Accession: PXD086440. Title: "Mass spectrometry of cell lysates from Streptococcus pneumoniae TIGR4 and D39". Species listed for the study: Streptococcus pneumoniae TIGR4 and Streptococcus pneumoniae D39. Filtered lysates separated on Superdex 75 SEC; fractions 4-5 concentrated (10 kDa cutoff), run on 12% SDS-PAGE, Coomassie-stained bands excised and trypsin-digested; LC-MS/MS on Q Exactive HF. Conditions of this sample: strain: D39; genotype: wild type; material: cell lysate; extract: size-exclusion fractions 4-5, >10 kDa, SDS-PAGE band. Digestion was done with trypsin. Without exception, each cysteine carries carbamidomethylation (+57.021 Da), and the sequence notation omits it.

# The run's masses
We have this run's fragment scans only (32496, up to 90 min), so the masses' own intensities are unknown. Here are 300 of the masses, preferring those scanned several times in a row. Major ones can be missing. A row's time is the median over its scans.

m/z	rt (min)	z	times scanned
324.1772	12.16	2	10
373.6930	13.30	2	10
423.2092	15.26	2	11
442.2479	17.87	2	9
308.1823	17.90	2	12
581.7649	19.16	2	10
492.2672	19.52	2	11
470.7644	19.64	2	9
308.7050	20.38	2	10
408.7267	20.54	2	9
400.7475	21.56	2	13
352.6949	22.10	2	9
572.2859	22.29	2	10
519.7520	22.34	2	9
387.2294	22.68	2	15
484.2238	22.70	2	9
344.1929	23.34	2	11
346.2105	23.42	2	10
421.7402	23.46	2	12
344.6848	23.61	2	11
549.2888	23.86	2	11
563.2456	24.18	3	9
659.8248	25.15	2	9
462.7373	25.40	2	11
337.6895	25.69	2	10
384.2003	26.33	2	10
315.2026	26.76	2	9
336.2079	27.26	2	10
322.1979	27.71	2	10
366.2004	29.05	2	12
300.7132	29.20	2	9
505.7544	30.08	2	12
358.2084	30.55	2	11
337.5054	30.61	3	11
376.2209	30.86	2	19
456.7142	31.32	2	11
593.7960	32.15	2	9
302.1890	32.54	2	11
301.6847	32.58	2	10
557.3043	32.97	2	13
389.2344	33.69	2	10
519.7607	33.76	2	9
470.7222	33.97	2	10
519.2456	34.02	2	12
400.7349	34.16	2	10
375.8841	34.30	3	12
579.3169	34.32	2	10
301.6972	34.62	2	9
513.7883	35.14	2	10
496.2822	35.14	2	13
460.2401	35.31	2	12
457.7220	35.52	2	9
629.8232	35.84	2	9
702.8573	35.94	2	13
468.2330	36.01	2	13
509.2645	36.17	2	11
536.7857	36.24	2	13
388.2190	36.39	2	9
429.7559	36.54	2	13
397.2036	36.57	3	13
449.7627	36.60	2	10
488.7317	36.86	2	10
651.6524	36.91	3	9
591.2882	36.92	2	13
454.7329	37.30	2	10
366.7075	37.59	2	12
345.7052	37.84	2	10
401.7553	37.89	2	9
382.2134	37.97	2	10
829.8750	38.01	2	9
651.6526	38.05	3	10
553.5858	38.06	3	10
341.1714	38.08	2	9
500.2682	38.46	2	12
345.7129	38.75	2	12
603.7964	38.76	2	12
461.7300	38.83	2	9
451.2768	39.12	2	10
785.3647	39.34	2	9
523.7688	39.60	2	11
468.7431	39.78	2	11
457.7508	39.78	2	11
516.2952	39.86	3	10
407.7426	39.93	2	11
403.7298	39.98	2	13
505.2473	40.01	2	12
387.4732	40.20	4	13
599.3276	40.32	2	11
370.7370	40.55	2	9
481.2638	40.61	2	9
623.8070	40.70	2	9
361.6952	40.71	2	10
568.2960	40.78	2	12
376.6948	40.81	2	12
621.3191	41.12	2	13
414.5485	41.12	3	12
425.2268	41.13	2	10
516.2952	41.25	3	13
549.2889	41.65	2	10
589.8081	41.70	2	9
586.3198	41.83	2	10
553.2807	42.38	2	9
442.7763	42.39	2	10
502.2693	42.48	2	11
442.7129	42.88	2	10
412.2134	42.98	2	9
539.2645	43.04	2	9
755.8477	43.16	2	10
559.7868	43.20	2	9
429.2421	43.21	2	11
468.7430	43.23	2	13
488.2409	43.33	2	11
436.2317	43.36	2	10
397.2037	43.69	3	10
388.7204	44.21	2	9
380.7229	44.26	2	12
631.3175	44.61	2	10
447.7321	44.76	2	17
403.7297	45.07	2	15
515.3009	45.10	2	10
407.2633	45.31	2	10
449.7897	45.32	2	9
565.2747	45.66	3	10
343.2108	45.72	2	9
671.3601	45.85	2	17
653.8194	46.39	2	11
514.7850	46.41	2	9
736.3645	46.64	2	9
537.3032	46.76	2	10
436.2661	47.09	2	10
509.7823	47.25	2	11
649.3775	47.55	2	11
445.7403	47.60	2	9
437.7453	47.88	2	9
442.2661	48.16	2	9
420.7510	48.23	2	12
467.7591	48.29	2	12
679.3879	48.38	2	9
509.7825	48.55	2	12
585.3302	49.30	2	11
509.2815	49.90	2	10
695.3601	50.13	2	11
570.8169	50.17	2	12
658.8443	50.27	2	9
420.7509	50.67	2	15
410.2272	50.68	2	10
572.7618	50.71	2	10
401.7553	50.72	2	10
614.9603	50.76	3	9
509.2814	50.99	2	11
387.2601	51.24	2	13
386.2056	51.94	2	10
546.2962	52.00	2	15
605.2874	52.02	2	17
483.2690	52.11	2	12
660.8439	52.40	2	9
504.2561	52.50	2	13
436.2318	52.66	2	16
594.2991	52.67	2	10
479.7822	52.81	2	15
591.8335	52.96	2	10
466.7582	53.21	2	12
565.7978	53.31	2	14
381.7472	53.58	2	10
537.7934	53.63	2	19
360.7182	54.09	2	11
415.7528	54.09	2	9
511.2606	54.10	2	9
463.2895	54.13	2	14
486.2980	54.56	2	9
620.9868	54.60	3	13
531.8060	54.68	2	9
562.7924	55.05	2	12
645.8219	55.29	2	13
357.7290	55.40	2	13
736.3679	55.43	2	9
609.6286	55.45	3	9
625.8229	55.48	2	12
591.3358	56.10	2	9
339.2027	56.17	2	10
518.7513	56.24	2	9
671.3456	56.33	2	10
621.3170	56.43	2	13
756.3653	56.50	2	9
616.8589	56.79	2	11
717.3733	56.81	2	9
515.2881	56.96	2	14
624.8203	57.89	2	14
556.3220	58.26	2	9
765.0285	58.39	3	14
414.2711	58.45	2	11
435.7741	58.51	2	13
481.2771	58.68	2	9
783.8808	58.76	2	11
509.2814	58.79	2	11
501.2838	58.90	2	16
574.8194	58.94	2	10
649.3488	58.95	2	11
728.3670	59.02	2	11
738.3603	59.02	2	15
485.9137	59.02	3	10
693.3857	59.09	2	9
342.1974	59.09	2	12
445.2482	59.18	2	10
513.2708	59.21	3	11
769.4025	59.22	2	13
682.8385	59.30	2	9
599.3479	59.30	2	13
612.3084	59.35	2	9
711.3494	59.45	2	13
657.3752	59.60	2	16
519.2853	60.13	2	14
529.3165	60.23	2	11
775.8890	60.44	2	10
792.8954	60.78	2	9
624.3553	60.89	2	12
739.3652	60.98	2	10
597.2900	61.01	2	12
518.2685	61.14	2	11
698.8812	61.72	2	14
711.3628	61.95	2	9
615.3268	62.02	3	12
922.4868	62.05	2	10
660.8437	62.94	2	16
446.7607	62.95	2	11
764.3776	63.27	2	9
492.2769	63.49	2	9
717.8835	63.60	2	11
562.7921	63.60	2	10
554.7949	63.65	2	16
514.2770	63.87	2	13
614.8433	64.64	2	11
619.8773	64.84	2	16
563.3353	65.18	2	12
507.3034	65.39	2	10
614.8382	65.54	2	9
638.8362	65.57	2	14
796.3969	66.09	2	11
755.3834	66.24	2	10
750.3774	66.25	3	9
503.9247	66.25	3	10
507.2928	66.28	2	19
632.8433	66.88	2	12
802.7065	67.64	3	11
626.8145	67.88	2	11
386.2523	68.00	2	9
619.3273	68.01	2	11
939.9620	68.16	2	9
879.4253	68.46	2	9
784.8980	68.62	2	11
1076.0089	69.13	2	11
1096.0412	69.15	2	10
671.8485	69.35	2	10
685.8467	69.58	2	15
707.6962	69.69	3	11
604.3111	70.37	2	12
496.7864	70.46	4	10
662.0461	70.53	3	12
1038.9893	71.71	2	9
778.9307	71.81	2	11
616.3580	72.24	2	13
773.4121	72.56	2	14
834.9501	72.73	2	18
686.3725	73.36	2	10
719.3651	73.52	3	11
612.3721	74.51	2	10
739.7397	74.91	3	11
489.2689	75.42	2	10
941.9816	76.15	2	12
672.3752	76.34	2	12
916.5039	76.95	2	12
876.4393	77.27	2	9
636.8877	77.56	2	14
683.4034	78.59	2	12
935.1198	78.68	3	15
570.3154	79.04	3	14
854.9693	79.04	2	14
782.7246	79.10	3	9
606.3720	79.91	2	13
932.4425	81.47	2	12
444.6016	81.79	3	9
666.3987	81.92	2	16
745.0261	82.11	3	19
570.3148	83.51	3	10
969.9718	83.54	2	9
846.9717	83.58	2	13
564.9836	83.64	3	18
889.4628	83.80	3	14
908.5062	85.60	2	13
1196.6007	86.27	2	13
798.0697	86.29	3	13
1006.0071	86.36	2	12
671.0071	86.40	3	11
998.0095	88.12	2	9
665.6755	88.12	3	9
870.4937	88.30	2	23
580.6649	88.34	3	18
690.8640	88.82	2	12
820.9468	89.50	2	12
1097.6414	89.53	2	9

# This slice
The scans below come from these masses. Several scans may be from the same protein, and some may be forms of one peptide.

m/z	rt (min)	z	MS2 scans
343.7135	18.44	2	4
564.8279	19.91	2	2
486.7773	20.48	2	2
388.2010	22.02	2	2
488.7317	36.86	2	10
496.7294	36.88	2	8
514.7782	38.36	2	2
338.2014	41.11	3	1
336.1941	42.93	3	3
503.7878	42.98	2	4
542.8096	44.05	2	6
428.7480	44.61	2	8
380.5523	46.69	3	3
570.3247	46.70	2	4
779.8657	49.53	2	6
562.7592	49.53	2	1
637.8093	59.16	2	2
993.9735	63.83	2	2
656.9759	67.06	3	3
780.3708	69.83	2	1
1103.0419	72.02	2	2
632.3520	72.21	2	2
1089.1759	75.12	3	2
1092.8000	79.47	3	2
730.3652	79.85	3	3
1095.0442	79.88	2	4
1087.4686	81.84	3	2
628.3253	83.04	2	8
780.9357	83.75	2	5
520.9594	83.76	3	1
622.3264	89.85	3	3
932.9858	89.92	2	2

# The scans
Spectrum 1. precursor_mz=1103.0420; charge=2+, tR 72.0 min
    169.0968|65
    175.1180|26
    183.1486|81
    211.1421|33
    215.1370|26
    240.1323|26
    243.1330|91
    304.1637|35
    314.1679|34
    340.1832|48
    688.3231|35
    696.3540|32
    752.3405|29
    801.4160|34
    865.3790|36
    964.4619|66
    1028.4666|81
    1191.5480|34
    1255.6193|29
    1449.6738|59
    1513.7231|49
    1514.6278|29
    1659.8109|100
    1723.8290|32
Fragment assignments: y14-CH4SO (1659.8109); b2 (243.1330); y8 (1028.4666); y12-CH4SO (1449.6738); internal-PIE (340.1832); y6-CH4SO (688.3231); y2 (304.1637); b3 (314.1679); internal-PIEENI (696.3540); y14 (1723.8290); y10 (1255.6193); a2 (215.1370); internal-APA (240.1323); y1 (175.1180)
Proposed peptides:
1) IEAPAPIEENIYIM(+15.99)TAEER, very likely
Source protein: Glutamine synthetase (glnA, A0A0H2ZNI4)

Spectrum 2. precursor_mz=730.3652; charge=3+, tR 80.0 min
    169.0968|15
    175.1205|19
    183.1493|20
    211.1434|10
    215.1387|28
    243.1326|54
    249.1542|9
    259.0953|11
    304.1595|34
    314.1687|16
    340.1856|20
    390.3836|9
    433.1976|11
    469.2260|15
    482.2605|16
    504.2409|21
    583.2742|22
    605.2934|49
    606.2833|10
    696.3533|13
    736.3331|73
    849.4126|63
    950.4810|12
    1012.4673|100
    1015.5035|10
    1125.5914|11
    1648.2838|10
Against scan 1, the neutral mass is about 16.00 Da lighter. The peaks in common include that scan's b2, b3, y1 and y2. Moved by the same mass: that scan's y8 to 1012.4673.
Fragment assignments: y8 (1012.4673); y6 (736.3331); y7 (849.4126); b2 (243.1326); y5 (605.2934); y2 (304.1595); a2 (215.1387); internal-PIEEN (583.2742); y4 (504.2409); internal-PIE (340.1856); internal-PI-CO (183.1493); y1 (175.1205); b3 (314.1687); b5 (482.2605); internal-PIEE (469.2260); internal-AP (169.0968); internal-PIEENI (696.3533); b9 (950.4810); y3 (433.1976); internal-PI (211.1434)
Proposed peptides:
1) IEAPAPIEENIYIMTAEER, near certain
Source protein: Glutamine synthetase (glnA, A0A0H2ZNI4)

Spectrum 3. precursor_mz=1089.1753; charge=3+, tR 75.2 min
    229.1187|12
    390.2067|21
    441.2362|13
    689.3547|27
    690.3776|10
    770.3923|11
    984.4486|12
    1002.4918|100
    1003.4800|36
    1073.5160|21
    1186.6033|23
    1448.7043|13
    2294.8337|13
Fragment assignments: y9 (1002.4918); y6 (689.3547); y11 (1186.6033); y10 (1073.5160); y3 (390.2067); internal-PTLE (441.2362); y13 (1448.7043); b2 (229.1187)
Proposed peptides:
1) LDENGDPTLEVNDKGGYFDLAPTDLADNTR, toss-up
Source protein: Glutamine synthetase (glnA, A0A0H2ZNI4), if the peptide is right

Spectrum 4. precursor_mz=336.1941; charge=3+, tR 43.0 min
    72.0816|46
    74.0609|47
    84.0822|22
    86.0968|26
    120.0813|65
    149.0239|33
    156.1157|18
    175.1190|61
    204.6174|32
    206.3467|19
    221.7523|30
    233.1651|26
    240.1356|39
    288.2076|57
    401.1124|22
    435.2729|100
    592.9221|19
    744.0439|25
Fragment assignments: y3 (435.2729); F immonium (120.0813); y1 (175.1190); y2 (288.2076); T immonium (74.0609); V immonium (72.0816); b2-H2O (240.1356); L/I immonium (86.0968); K-NH3 immonium (84.0822)
Proposed peptides:
1) EKNVTFIR, very likely
Source protein: Glutamine synthetase (glnA, A0A0H2ZNI4)

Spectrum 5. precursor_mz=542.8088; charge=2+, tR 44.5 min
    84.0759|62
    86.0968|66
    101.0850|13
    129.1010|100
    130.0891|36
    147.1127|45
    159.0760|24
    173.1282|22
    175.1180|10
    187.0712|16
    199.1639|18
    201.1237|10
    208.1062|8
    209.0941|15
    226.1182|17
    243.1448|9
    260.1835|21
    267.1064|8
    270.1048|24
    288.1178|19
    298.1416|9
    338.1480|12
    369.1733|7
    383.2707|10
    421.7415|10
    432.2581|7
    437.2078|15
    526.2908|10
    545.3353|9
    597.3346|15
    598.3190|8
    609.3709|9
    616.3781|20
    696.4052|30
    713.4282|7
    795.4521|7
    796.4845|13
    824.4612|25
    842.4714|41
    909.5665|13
Fragment assignments: L/I immonium (86.0968); y8 (842.4714); y8-H2O (824.4612); y6 (616.3781); b2-NH3 (226.1182); y8 2+ (421.7415); y1 (175.1180); b2 (243.1448); y5 (545.3353); internal-PEA (298.1416); y4 (432.2581)
Proposed peptides:
1) KNPEAIVTGR, near certain
Source protein: Phosphate-specific transport system accessory protein PhoU (SPD_1227, A0A0H2ZMB2)

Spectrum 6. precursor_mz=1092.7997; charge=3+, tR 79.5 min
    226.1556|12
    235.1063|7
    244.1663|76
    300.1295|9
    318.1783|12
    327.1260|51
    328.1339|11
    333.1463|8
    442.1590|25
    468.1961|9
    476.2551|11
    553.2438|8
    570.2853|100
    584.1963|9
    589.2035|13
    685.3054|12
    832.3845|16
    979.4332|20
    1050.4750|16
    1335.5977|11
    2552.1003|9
Fragment assignments: y5 (570.2853); y2 (244.1663); internal-DPN (327.1260); y8 (979.4332); y7 (832.3845); y9 (1050.4750); y2-H2O (226.1556); y6 (685.3054); b3 (318.1783); y12 (1335.5977); internal-NNA (300.1295)
Proposed peptides:
1) FGIAGSGMHCNM(+15.99)SLFDAEGNNAFFDPNDPK, toss-up
2) FGIAGSGM(+15.99)HCNMSLFDAEGNNAFFDPNDPK, toss-up
The doubt is over which residue is modified.
Source protein: Glutamine synthetase (glnA, A0A0H2ZNI4)

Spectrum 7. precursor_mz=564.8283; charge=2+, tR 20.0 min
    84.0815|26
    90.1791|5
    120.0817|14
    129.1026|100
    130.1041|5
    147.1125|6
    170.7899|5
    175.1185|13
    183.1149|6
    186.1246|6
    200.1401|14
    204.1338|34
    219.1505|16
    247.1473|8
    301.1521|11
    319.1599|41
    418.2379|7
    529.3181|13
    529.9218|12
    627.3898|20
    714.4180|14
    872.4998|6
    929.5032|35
Fragment assignments: y9 (929.5032); K-NH3 immonium (84.0815); y5 (627.3898); b2 (200.1401); y6 (714.4180); y1 (175.1185); y10 2+ (529.3181); b2-NH3 (183.1149); y8 (872.4998)
Proposed peptides:
1) AKGSASPINKR, near certain
Source protein: Large ribosomal subunit protein uL22 (rplV, Q04MN1)

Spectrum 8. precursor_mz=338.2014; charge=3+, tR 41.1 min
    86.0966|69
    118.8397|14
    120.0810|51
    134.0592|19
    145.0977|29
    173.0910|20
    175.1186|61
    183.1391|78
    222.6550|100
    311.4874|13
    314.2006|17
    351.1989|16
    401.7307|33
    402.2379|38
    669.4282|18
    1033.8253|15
Fragment assignments: y3 2+ (222.6550); L/I immonium (86.0966); y1 (175.1186); y7 2+ (401.7307); internal-TA-CO (145.0977); internal-TA (173.0910)
Proposed peptides:
1) PITAADIRR, very likely
Source protein: Glutamine synthetase (glnA, A0A0H2ZNI4)

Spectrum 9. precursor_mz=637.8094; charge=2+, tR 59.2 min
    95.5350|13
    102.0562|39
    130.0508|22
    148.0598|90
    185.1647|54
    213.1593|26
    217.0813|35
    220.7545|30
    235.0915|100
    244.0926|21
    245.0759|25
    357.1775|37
Fragment assignments: y2 (235.0915); y1 (148.0598); a2 (185.1647); E immonium (102.0562); internal-ENL (357.1775); y2-H2O (217.0813); b2 (213.1593); internal-DE (245.0759); y1-H2O (130.0508); internal-EN (244.0926)
Proposed peptides:
1) LVDENLNELSE, very likely
Source protein: Isochorismatase family protein (SPD_1411, A0A0H2ZP64)

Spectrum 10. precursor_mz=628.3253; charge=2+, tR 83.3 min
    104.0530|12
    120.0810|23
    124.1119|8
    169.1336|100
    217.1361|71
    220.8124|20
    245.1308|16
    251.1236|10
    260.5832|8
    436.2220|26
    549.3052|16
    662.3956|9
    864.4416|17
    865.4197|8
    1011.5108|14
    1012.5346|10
Fragment assignments: a2 (217.1361); y4 (436.2220); F immonium (120.0810); y8 (864.4416); b2 (245.1308); y5 (549.3052); y9 (1011.5108); M immonium (104.0530); y6 (662.3956)
Proposed peptides:
1) LMFSDILGTMK, near certain
Source protein: Glutamine synthetase (glnA, A0A0H2ZNI4)

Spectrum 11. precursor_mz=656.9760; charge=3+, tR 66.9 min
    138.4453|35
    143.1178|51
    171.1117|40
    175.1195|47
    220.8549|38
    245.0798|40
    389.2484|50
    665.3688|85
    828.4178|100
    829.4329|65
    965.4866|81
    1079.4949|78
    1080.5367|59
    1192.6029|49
Fragment assignments: y6 (828.4178); y5 (665.3688); y7 (965.4866); a2 (143.1178); y3 (389.2484); y9 (1192.6029); y1 (175.1195); b2 (171.1117)
Proposed peptides:
1) VASM(+15.99)DEQINHYFETIR, very likely
Source protein: Phosphate-specific transport system accessory protein PhoU (SPD_1227, A0A0H2ZMB2)

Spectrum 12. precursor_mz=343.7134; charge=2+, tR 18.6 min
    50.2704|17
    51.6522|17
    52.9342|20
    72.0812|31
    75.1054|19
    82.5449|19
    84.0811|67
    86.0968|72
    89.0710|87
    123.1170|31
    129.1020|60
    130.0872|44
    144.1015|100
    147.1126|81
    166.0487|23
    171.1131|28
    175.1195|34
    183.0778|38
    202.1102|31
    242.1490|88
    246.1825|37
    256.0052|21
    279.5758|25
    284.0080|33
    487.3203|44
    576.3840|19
Fragment assignments: no ion series assigned
Proposed peptides: no peptide assigned

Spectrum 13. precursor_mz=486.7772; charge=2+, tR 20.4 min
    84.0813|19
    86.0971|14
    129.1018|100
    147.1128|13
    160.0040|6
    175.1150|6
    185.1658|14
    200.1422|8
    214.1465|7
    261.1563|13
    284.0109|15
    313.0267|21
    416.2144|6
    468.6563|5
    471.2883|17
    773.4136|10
Against scan 7, the neutral mass is about 156.10 Da lighter. Recurring here: scan 7's b2. Shifted by that mass: scan 7's y5 to 471.2883 (y4 here), y9 to 773.4136 (y8 here).
Fragment assignments: y1-H2O (129.1018); K-NH3 immonium (84.0813); y4 (471.2883); L/I immonium (86.0971); y1 (147.1128); y2 (261.1563); y8 (773.4136); b2 (200.1422)
Proposed peptides:
1) AKGSASPINK, very likely
Source protein: Large ribosomal subunit protein uL22 (rplV, Q04MN1)

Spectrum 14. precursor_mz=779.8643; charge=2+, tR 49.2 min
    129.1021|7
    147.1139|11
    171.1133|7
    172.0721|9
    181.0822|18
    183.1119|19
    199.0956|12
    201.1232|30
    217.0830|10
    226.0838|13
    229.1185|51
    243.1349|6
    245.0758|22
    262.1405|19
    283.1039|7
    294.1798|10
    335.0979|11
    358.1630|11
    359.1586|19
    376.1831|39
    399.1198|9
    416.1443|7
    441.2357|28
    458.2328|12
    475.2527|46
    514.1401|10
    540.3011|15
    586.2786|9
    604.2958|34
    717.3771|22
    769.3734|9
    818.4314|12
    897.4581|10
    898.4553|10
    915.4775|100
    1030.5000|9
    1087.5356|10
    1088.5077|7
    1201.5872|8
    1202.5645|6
Fragment assignments: y8 (915.4775); b2 (229.1185); y4 (475.2527); y3 (376.1831); y5 (604.2958); a2 (201.1232); internal-PTLE (441.2357); internal-DE (245.0758); y6 (717.3771); y2 (262.1405); y3-NH3 (359.1586); internal-PTLEV (540.3011); y4-NH3 (458.2328); y7 (818.4314); y1 (147.1139); b3 (358.1630); y8-NH3 (898.4553); y8-H2O (897.4581); internal-DE-CO (217.0830); y10 (1087.5356); internal-NG (172.0721); y9 (1030.5000); y5-H2O (586.2786); y11 (1201.5872); internal-DENG (416.1443); y1-H2O (129.1021); internal-LE (243.1349)
Proposed peptides:
1) LDENGDPTLEVNDK, near certain
Source protein: Glutamine synthetase (glnA, A0A0H2ZNI4)

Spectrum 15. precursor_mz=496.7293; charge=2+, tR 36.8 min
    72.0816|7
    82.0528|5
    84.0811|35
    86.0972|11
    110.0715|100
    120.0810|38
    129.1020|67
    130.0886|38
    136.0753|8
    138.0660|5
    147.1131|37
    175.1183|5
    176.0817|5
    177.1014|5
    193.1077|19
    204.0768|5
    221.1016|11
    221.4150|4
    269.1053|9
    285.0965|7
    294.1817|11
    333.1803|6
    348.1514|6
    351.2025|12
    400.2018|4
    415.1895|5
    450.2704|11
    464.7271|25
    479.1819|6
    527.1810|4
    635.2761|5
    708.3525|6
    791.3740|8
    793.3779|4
Fragment assignments: H immonium (110.0715); y1-H2O (129.1020); F immonium (120.0810); y1-NH3 (130.0886); y1 (147.1131); K-NH3 immonium (84.0811); precursor-CH4SO 2+ (464.7271); y3 (351.2025); y2 (294.1817); y4 (450.2704); b2-CH4SO (221.1016); V immonium (72.0816); b2 (285.0965); y6 (708.3525); b6-CH4SO (635.2761)
Proposed peptides:
1) HM(+15.99)EEVGFK, near certain
Source protein: Glutamine synthetase (glnA, A0A0H2ZNI4)

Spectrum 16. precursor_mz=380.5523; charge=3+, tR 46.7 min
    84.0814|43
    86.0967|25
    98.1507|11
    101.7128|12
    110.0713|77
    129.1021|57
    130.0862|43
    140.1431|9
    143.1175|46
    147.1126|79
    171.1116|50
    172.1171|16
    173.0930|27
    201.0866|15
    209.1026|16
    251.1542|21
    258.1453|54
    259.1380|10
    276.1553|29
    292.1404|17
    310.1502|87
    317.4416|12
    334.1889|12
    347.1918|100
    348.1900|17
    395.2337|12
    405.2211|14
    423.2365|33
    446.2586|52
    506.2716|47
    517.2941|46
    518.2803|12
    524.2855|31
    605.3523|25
Fragment assignments: y3 (347.1918); b3 (310.1502); y1 (147.1126); H immonium (110.0713); y1-H2O (129.1021); y2-H2O (258.1453); y4 (446.2586); internal-VA (171.1116); b5-H2O (506.2716); internal-VA-CO (143.1175); y5 (517.2941); y1-NH3 (130.0862); K-NH3 immonium (84.0814); b4 (423.2365); b5 (524.2855); y2 (276.1553); b2 (173.0930); b6-H2O (605.3523); L/I immonium (86.0967); b3-H2O (292.1404); internal-AH (209.1026); internal-VA M+1 (172.1171); internal-AE (201.0866); b4-H2O (405.2211)
Proposed peptides:
1) TAHITVAVAEK, near certain
Source protein: Large ribosomal subunit protein uL22 (rplV, Q04MN1)

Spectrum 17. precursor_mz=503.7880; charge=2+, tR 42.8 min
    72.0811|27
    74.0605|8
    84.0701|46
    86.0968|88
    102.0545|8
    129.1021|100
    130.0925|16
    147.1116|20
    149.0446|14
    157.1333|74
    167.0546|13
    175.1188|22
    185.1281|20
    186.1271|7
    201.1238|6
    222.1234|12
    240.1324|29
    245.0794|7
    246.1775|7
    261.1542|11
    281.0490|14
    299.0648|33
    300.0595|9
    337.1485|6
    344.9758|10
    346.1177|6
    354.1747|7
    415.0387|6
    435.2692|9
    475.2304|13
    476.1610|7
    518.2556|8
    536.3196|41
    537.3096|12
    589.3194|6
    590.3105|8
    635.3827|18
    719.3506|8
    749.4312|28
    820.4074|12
Fragment assignments: L/I immonium (86.0968); y4 (536.3196); b2-H2O (240.1324); y6 (749.4312); V immonium (72.0811); y1 (175.1188); y5 (635.3827); y3 (435.2692); a1 (102.0545); T immonium (74.0605); b3-H2O (354.1747)
Proposed peptides:
1) EKNVTFIR, near certain
Source protein: Glutamine synthetase (glnA, A0A0H2ZNI4)

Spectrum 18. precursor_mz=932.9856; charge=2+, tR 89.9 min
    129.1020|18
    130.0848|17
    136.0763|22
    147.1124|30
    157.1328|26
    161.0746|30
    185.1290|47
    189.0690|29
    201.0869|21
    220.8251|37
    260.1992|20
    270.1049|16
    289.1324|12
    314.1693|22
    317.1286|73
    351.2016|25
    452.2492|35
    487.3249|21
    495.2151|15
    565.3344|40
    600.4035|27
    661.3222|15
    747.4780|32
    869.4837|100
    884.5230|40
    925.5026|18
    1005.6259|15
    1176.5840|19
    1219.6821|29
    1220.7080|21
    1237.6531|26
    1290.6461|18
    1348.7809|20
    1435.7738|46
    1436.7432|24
Fragment assignments: b3 (317.1286); y13 (1435.7738); y8 (884.5230); y7 (747.4780); a2 (161.0746); y1 (147.1124); b2 (189.0690); y11 (1219.6821); y6 (600.4035); Y immonium (136.0763); y5 (487.3249); y2 (260.1992); y1-H2O (129.1020); y1-NH3 (130.0848); a3 (289.1324)
Proposed peptides:
1) GMQLSETAYHFLGGLIK, near certain
Source protein: Glutamine synthetase (glnA, A0A0H2ZNI4)

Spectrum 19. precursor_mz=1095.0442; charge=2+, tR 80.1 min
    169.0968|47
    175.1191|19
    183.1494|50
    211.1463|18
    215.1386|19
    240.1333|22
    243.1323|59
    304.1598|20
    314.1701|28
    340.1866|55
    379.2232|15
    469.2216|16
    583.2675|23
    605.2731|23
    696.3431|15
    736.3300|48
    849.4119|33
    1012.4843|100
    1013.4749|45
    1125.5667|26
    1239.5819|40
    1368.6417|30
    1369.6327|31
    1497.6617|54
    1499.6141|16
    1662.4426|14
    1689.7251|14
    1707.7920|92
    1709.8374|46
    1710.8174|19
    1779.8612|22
The same neutral mass as scan 2, in a different charge state and at about the same time. Shared peaks include scan 2's b2, b3, y1, y2, y6, y7 and y8.
Fragment assignments: y8 (1012.4843); y14 (1707.7920); b2 (243.1323); internal-PIE (340.1866); y12 (1497.6617); y6 (736.3300); internal-AP (169.0968); y10 (1239.5819); y7 (849.4119); y11 (1368.6417); b3 (314.1701); y9 (1125.5667); internal-PIEEN (583.2675); internal-APA (240.1333); y2 (304.1598); y1 (175.1191); a2 (215.1386)
Proposed peptides:
1) IEAPAPIEENIYIMTAEER, near certain
Source protein: Glutamine synthetase (glnA, A0A0H2ZNI4)

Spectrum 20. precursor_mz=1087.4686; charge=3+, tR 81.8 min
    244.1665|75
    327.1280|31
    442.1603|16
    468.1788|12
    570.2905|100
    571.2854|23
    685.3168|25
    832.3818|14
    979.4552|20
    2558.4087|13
Fragment assignments: y5 (570.2905); y2 (244.1665); y6 (685.3168); y8 (979.4552); internal-DPND (442.1603); y7 (832.3818)
Proposed peptides:
1) FGIAGSGMHCNMSLFDAEGNNAFFDPNDPK, toss-up
Source protein: Glutamine synthetase (glnA, A0A0H2ZNI4), if the peptide is right

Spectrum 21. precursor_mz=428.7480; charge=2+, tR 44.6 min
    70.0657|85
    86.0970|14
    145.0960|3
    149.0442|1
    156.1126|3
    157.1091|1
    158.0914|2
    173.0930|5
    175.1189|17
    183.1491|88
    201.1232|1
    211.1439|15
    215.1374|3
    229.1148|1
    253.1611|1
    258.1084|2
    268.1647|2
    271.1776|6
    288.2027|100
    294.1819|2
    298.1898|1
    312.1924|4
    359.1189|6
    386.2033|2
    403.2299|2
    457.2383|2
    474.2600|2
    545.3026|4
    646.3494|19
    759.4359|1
Fragment assignments: y2 (288.2027); a2 (183.1491); P immonium (70.0657); y6 (646.3494); y1 (175.1189); b2 (211.1439); L/I immonium (86.0970); y2-NH3 (271.1776); internal-TA (173.0930); y5 (545.3026); b3 (312.1924); internal-IT (215.1374); internal-TA-CO (145.0960); y1-NH3 (158.0914); internal-AAD (258.1084); y4-NH3 (457.2383); y3 (403.2299); b3-H2O (294.1819); y3-NH3 (386.2033); y7 (759.4359); y1-H2O (157.1091)
Proposed peptides:
1) PITAADIR, near certain
Source protein: Glutamine synthetase (glnA, A0A0H2ZNI4)

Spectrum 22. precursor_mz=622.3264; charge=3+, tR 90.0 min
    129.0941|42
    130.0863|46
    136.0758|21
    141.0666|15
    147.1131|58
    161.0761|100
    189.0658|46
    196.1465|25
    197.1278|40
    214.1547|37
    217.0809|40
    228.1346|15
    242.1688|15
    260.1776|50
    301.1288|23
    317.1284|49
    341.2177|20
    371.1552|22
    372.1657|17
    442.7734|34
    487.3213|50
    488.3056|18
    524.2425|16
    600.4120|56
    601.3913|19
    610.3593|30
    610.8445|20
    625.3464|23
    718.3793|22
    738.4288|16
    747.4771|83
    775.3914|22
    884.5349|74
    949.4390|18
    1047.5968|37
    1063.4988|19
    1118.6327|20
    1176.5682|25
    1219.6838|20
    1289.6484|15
The same neutral mass as scan 18, in a different charge state and at about the same time. Shared peaks include that scan's b2, b3, y1, y5, y6, y7, y8 and y11.
Fragment assignments: a2 (161.0761); y7 (747.4771); y8 (884.5349); y1 (147.1131); y6 (600.4120); y5 (487.3213); b3 (317.1284); y1-NH3 (130.0863); b2 (189.0658); internal-SE (217.0809); y9 (1047.5968); y8 2+ (442.7734); internal-YH (301.1288); y13 2+ (718.3793); Y immonium (136.0758); internal-LGGL (341.2177); y10 (1118.6327); y11 (1219.6838); internal-AYH (372.1657); internal-LGG (228.1346)
Proposed peptides:
1) GMQLSETAYHFLGGLIK, near certain
Source protein: Glutamine synthetase (glnA, A0A0H2ZNI4)

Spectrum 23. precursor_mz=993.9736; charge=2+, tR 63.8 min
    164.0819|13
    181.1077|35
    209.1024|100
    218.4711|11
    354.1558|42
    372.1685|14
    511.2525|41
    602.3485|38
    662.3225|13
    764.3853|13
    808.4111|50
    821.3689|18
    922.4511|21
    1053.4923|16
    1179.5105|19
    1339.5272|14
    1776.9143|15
Fragment assignments: b2 (209.1024); y7 (808.4111); b3-H2O (354.1558); y4 (511.2525); a2 (181.1077); y8 (922.4511); b10 (1179.5105); b7 (821.3689); y9 (1053.4923); b3 (372.1685)
Proposed peptides:
1) HAYNYTAIMNPTVNSYK, very likely
Source protein: Glutamine synthetase (glnA, A0A0H2ZNI4)

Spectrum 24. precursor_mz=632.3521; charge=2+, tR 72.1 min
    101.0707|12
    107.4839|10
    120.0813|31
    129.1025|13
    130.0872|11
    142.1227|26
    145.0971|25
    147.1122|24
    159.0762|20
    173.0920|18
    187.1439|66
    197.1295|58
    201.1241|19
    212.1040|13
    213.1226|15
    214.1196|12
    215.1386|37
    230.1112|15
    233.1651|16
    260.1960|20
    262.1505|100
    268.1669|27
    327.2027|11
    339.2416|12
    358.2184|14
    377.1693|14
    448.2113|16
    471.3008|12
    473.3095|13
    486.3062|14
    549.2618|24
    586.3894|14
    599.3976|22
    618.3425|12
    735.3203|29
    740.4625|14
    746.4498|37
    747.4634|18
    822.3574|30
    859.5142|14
Fragment assignments: no ion series assigned
Proposed peptides: no peptide assigned

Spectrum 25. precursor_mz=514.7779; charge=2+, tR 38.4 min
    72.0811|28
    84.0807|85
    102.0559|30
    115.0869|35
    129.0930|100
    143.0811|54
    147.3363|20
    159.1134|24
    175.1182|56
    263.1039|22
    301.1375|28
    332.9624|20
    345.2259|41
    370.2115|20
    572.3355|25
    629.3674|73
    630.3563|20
Fragment assignments: y7 (629.3674); y1 (175.1182); b2 (143.0811); y3 (345.2259); a2 (115.0869); E immonium (102.0559); V immonium (72.0811)
Proposed peptides:
1) AAEQGGAVGIR, very likely
Source protein: Putative N-acetylmannosamine-6-phosphate 2-epimerase 2 (nanE2, P65520) (or a close relative)

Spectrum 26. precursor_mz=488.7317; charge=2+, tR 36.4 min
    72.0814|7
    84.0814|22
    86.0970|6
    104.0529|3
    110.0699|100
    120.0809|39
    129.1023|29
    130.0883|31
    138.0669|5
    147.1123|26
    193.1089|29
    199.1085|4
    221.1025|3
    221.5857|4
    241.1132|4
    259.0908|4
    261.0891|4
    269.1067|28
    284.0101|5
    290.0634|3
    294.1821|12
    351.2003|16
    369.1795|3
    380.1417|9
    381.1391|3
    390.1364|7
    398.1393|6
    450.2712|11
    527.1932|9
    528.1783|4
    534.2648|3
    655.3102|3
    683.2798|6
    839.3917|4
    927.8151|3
Compared with scan 15, the neutral mass is about 16.00 Da lighter. Shared peaks include scan 15's y1, y2, y3 and y4. Shifted by that mass: that scan's b2 to 269.1067.
Fragment assignments: H immonium (110.0699); F immonium (120.0809); y1-NH3 (130.0883); y1-H2O (129.1023); b2 (269.1067); y1 (147.1123); K-NH3 immonium (84.0814); y3 (351.2003); y2 (294.1821); y4 (450.2712); b3-H2O (380.1417); b4 (527.1932); V immonium (72.0814); b6 (683.2798); a2 (241.1132); internal-ME (261.0891); internal-EE (259.0908); y7 (839.3917); M immonium (104.0529)
Proposed peptides:
1) HMEEVGFK, near certain
Source protein: Glutamine synthetase (glnA, A0A0H2ZNI4)

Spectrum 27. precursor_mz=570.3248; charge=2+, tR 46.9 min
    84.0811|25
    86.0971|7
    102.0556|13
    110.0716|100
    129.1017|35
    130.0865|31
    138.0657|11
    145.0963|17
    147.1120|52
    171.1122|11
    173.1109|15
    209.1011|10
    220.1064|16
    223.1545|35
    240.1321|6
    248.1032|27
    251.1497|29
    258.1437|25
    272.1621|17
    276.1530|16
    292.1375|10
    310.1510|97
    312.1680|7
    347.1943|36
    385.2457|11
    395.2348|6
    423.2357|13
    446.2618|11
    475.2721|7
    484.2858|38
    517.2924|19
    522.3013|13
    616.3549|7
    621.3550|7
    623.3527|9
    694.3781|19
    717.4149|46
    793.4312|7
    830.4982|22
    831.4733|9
Same neutral mass as scan 16, at another charge and at about the same time. Recurring here: that scan's b3, b4, y1, y2, y3, y4 and y5.
Fragment assignments: H immonium (110.0716); b3 (310.1510); y1 (147.1120); y7 (717.4149); y9 2+ (484.2858); y3 (347.1943); y1-H2O (129.1017); internal-HI-CO (223.1545); y1-NH3 (130.0865); internal-HI (251.1497); K-NH3 immonium (84.0811); y2-H2O (258.1437); y8 (830.4982); b7 (694.3781); y5 (517.2924); internal-TVA (272.1621); a2 (145.0963); y2 (276.1530); E immonium (102.0556); b4 (423.2357); y4 (446.2618); internal-ITVA (385.2457); internal-VA (171.1122); b3-H2O (292.1375); internal-AH (209.1011); b6 (623.3527); L/I immonium (86.0971); y9-H2O 2+ (475.2721); y6 (616.3549)
Proposed peptides:
1) TAHITVAVAEK, near certain
Source protein: Large ribosomal subunit protein uL22 (rplV, Q04MN1)

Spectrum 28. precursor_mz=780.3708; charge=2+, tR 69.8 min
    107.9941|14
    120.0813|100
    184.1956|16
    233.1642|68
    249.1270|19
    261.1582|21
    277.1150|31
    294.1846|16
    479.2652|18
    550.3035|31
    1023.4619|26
Fragment assignments: F immonium (120.0813); a2 (233.1642); y5 (550.3035); y10 (1023.4619); b2 (261.1582); y4 (479.2652); y2 (294.1846)
Proposed peptides:
1) FLFEATDADAGQFK, very likely
Source protein: Zinc-binding lipoprotein AdcA (adcA, O05703)

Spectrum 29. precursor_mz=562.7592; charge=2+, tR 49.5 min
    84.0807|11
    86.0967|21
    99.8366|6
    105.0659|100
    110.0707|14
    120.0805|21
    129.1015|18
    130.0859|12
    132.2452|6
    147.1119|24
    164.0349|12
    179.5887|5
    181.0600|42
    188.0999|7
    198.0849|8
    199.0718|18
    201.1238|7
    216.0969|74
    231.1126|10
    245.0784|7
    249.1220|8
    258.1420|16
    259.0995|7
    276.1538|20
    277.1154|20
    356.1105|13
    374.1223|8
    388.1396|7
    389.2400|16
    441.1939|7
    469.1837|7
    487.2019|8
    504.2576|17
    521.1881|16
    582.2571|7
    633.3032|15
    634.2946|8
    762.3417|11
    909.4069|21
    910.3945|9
Fragment assignments: b2 (216.0969); y1 (147.1119); L/I immonium (86.0967); y7 (909.4069); F immonium (120.0805); y2 (276.1538); internal-FE (277.1154); y1-H2O (129.1015); b2-NH3 (199.0718); y4 (504.2576); y3 (389.2400); y2-H2O (258.1420); y5 (633.3032); y1-NH3 (130.0859); K-NH3 immonium (84.0807); y6 (762.3417); b2-H2O (198.0849); internal-EEDL (487.2019); internal-FE-CO (249.1220); a2 (188.0999)
Proposed peptides:
1) SQFEEDLEK, near certain
Source protein: Phosphate-specific transport system accessory protein PhoU (SPD_1227, A0A0H2ZMB2)

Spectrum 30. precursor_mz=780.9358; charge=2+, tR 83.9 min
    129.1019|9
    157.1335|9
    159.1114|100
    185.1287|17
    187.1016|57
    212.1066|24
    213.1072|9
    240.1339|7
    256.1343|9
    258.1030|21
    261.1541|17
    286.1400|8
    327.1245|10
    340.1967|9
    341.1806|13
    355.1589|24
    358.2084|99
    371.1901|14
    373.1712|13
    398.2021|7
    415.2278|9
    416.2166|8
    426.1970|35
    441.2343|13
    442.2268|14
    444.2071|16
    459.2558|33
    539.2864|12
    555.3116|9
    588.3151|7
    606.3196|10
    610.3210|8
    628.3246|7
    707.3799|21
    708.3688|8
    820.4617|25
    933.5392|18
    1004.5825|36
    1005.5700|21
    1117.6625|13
Fragment assignments: a2 (159.1114); y3 (358.2084); y9 (1004.5825); b5-H2O (426.1970); y4 (459.2558); y7 (820.4617); b4-H2O (355.1589); y6 (707.3799); y8 (933.5392); internal-AI (185.1287); y2 (261.1541); b5 (444.2071); y4-NH3 (442.2268); internal-ADAI (371.1901); y3-NH3 (341.1806); y10 (1117.6625); b4 (373.1712); b6-H2O (539.2864); y5 (606.3196); internal-AI-CO (157.1335); y1-H2O (129.1019); y3-H2O (340.1967); b7-H2O (610.3210); a5 (416.2166); internal-VAD (286.1400); b7 (628.3246); y5-H2O (588.3151); b3-H2O (240.1339)
Proposed peptides:
1) SVADAIAILTFTPNK, near certain
Source protein: Large ribosomal subunit protein uL22 (rplV, Q04MN1)

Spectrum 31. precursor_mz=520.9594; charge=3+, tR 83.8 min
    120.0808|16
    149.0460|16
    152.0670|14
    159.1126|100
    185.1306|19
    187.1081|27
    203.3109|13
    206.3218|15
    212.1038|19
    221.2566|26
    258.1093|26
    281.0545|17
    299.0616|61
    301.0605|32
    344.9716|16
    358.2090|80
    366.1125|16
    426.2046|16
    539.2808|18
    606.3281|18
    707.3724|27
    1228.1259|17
The same neutral mass as scan 30, in a different charge state and at about the same time. The peaks in common include that scan's y3, y5 and y6.
Fragment assignments: a2 (159.1126); y3 (358.2090); y6 (707.3724); b2 (187.1081); internal-ADA (258.1093); internal-PN (212.1038); y5 (606.3281); b6-H2O (539.2808); b5-H2O (426.2046); F immonium (120.0808)
Proposed peptides:
1) SVADAIAILTFTPNK, very likely
Source protein: Large ribosomal subunit protein uL22 (rplV, Q04MN1)

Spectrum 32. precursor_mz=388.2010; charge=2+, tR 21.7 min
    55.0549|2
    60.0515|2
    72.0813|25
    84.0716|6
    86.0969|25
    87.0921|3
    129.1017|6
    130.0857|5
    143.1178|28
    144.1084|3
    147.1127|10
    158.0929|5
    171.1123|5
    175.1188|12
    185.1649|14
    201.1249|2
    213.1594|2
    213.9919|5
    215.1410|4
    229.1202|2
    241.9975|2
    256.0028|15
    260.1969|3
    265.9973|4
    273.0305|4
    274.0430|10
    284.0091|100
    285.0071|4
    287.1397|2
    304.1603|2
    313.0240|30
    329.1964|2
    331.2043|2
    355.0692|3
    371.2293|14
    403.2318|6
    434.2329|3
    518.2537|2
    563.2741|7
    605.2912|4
Fragment assignments: a2 (143.1178); V immonium (72.0813); y1 (175.1188); y3 (403.2318); y1-NH3 (158.0929); b2 (171.1123); y5 (605.2912); y2 (304.1603); y2-NH3 (287.1397); y4 (518.2537)
Proposed peptides:
1) AVSDVER, near certain
Source protein: Phosphate-specific transport system accessory protein PhoU (SPD_1227, A0A0H2ZMB2)

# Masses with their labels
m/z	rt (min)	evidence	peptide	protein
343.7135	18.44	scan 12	unassigned	-
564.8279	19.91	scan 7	AKGSASPINKR	rplV
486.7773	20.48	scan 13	AKGSASPINK	rplV
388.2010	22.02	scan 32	AVSDVER	Phosphate-specific transport system accessory protein PhoU (A0A0H2ZMB2)
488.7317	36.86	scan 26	HMEEVGFK	glnA
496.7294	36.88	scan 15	HM(+15.99)EEVGFK	glnA
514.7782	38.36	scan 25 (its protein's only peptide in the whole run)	AAEQGGAVGIR	nanE2 (or a close relative) (rests on one peptide)
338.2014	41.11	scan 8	PITAADIRR	glnA
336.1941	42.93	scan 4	EKNVTFIR	glnA
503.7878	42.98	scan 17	EKNVTFIR	glnA
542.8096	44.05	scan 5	KNPEAIVTGR	Phosphate-specific transport system accessory protein PhoU (A0A0H2ZMB2)
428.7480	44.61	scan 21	PITAADIR	glnA
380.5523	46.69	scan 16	TAHITVAVAEK	rplV
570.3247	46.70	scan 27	TAHITVAVAEK	rplV
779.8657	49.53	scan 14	LDENGDPTLEVNDK	glnA
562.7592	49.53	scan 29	SQFEEDLEK	Phosphate-specific transport system accessory protein PhoU (A0A0H2ZMB2)
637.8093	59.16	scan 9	LVDENLNELSE	Isochorismatase family protein (A0A0H2ZP64)
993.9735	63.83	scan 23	HAYNYTAIMNPTVNSYK	glnA
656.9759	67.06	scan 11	VASM(+15.99)DEQINHYFETIR	Phosphate-specific transport system accessory protein PhoU (A0A0H2ZMB2)
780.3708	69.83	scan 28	FLFEATDADAGQFK	adcA
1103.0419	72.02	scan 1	IEAPAPIEENIYIM(+15.99)TAEER	glnA
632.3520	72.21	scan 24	unassigned	-
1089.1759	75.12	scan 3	LDENGDPTLEVNDKGGYFDLAPTDLADNTR (uncertain)	glnA, if the peptide is right
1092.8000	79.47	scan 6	FGIAGSGMHCNM(+15.99)SLFDAEGNNAFFDPNDPK (site uncertain)	glnA
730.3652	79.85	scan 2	IEAPAPIEENIYIMTAEER	glnA
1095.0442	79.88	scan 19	IEAPAPIEENIYIMTAEER	glnA
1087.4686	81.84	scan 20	FGIAGSGMHCNMSLFDAEGNNAFFDPNDPK (uncertain)	glnA, if the peptide is right
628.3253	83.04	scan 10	LMFSDILGTMK	glnA
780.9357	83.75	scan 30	SVADAIAILTFTPNK	rplV
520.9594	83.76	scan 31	SVADAIAILTFTPNK	rplV
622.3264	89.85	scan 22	GMQLSETAYHFLGGLIK	glnA
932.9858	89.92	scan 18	GMQLSETAYHFLGGLIK	glnA

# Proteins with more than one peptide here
- Scans 1, 2, 4, 6, 8, 10, 14, 15, 17, 18, 19, 21, 22, 23 and 26: 10 peptides of Glutamine synthetase (glnA, A0A0H2ZNI4). These scans cover residues 2-10, 14-32, 119-126, 141-154, 238-301 and 366-384 of its 448 residues. Scans 3 and 20 may belong here too.
- Scans 5, 11, 29 and 32: 4 peptides of Phosphate-specific transport system accessory protein PhoU (SPD_1227, A0A0H2ZMB2). These scans cover residues 4-12, 87-93, 150-165 and 174-183 of its 217 residues.
- Scans 7, 13, 16, 27, 30 and 31: 4 peptides of Large ribosomal subunit protein uL22 (rplV, Q04MN1). These scans cover residues 32-46 and 93-114 of its 114 residues.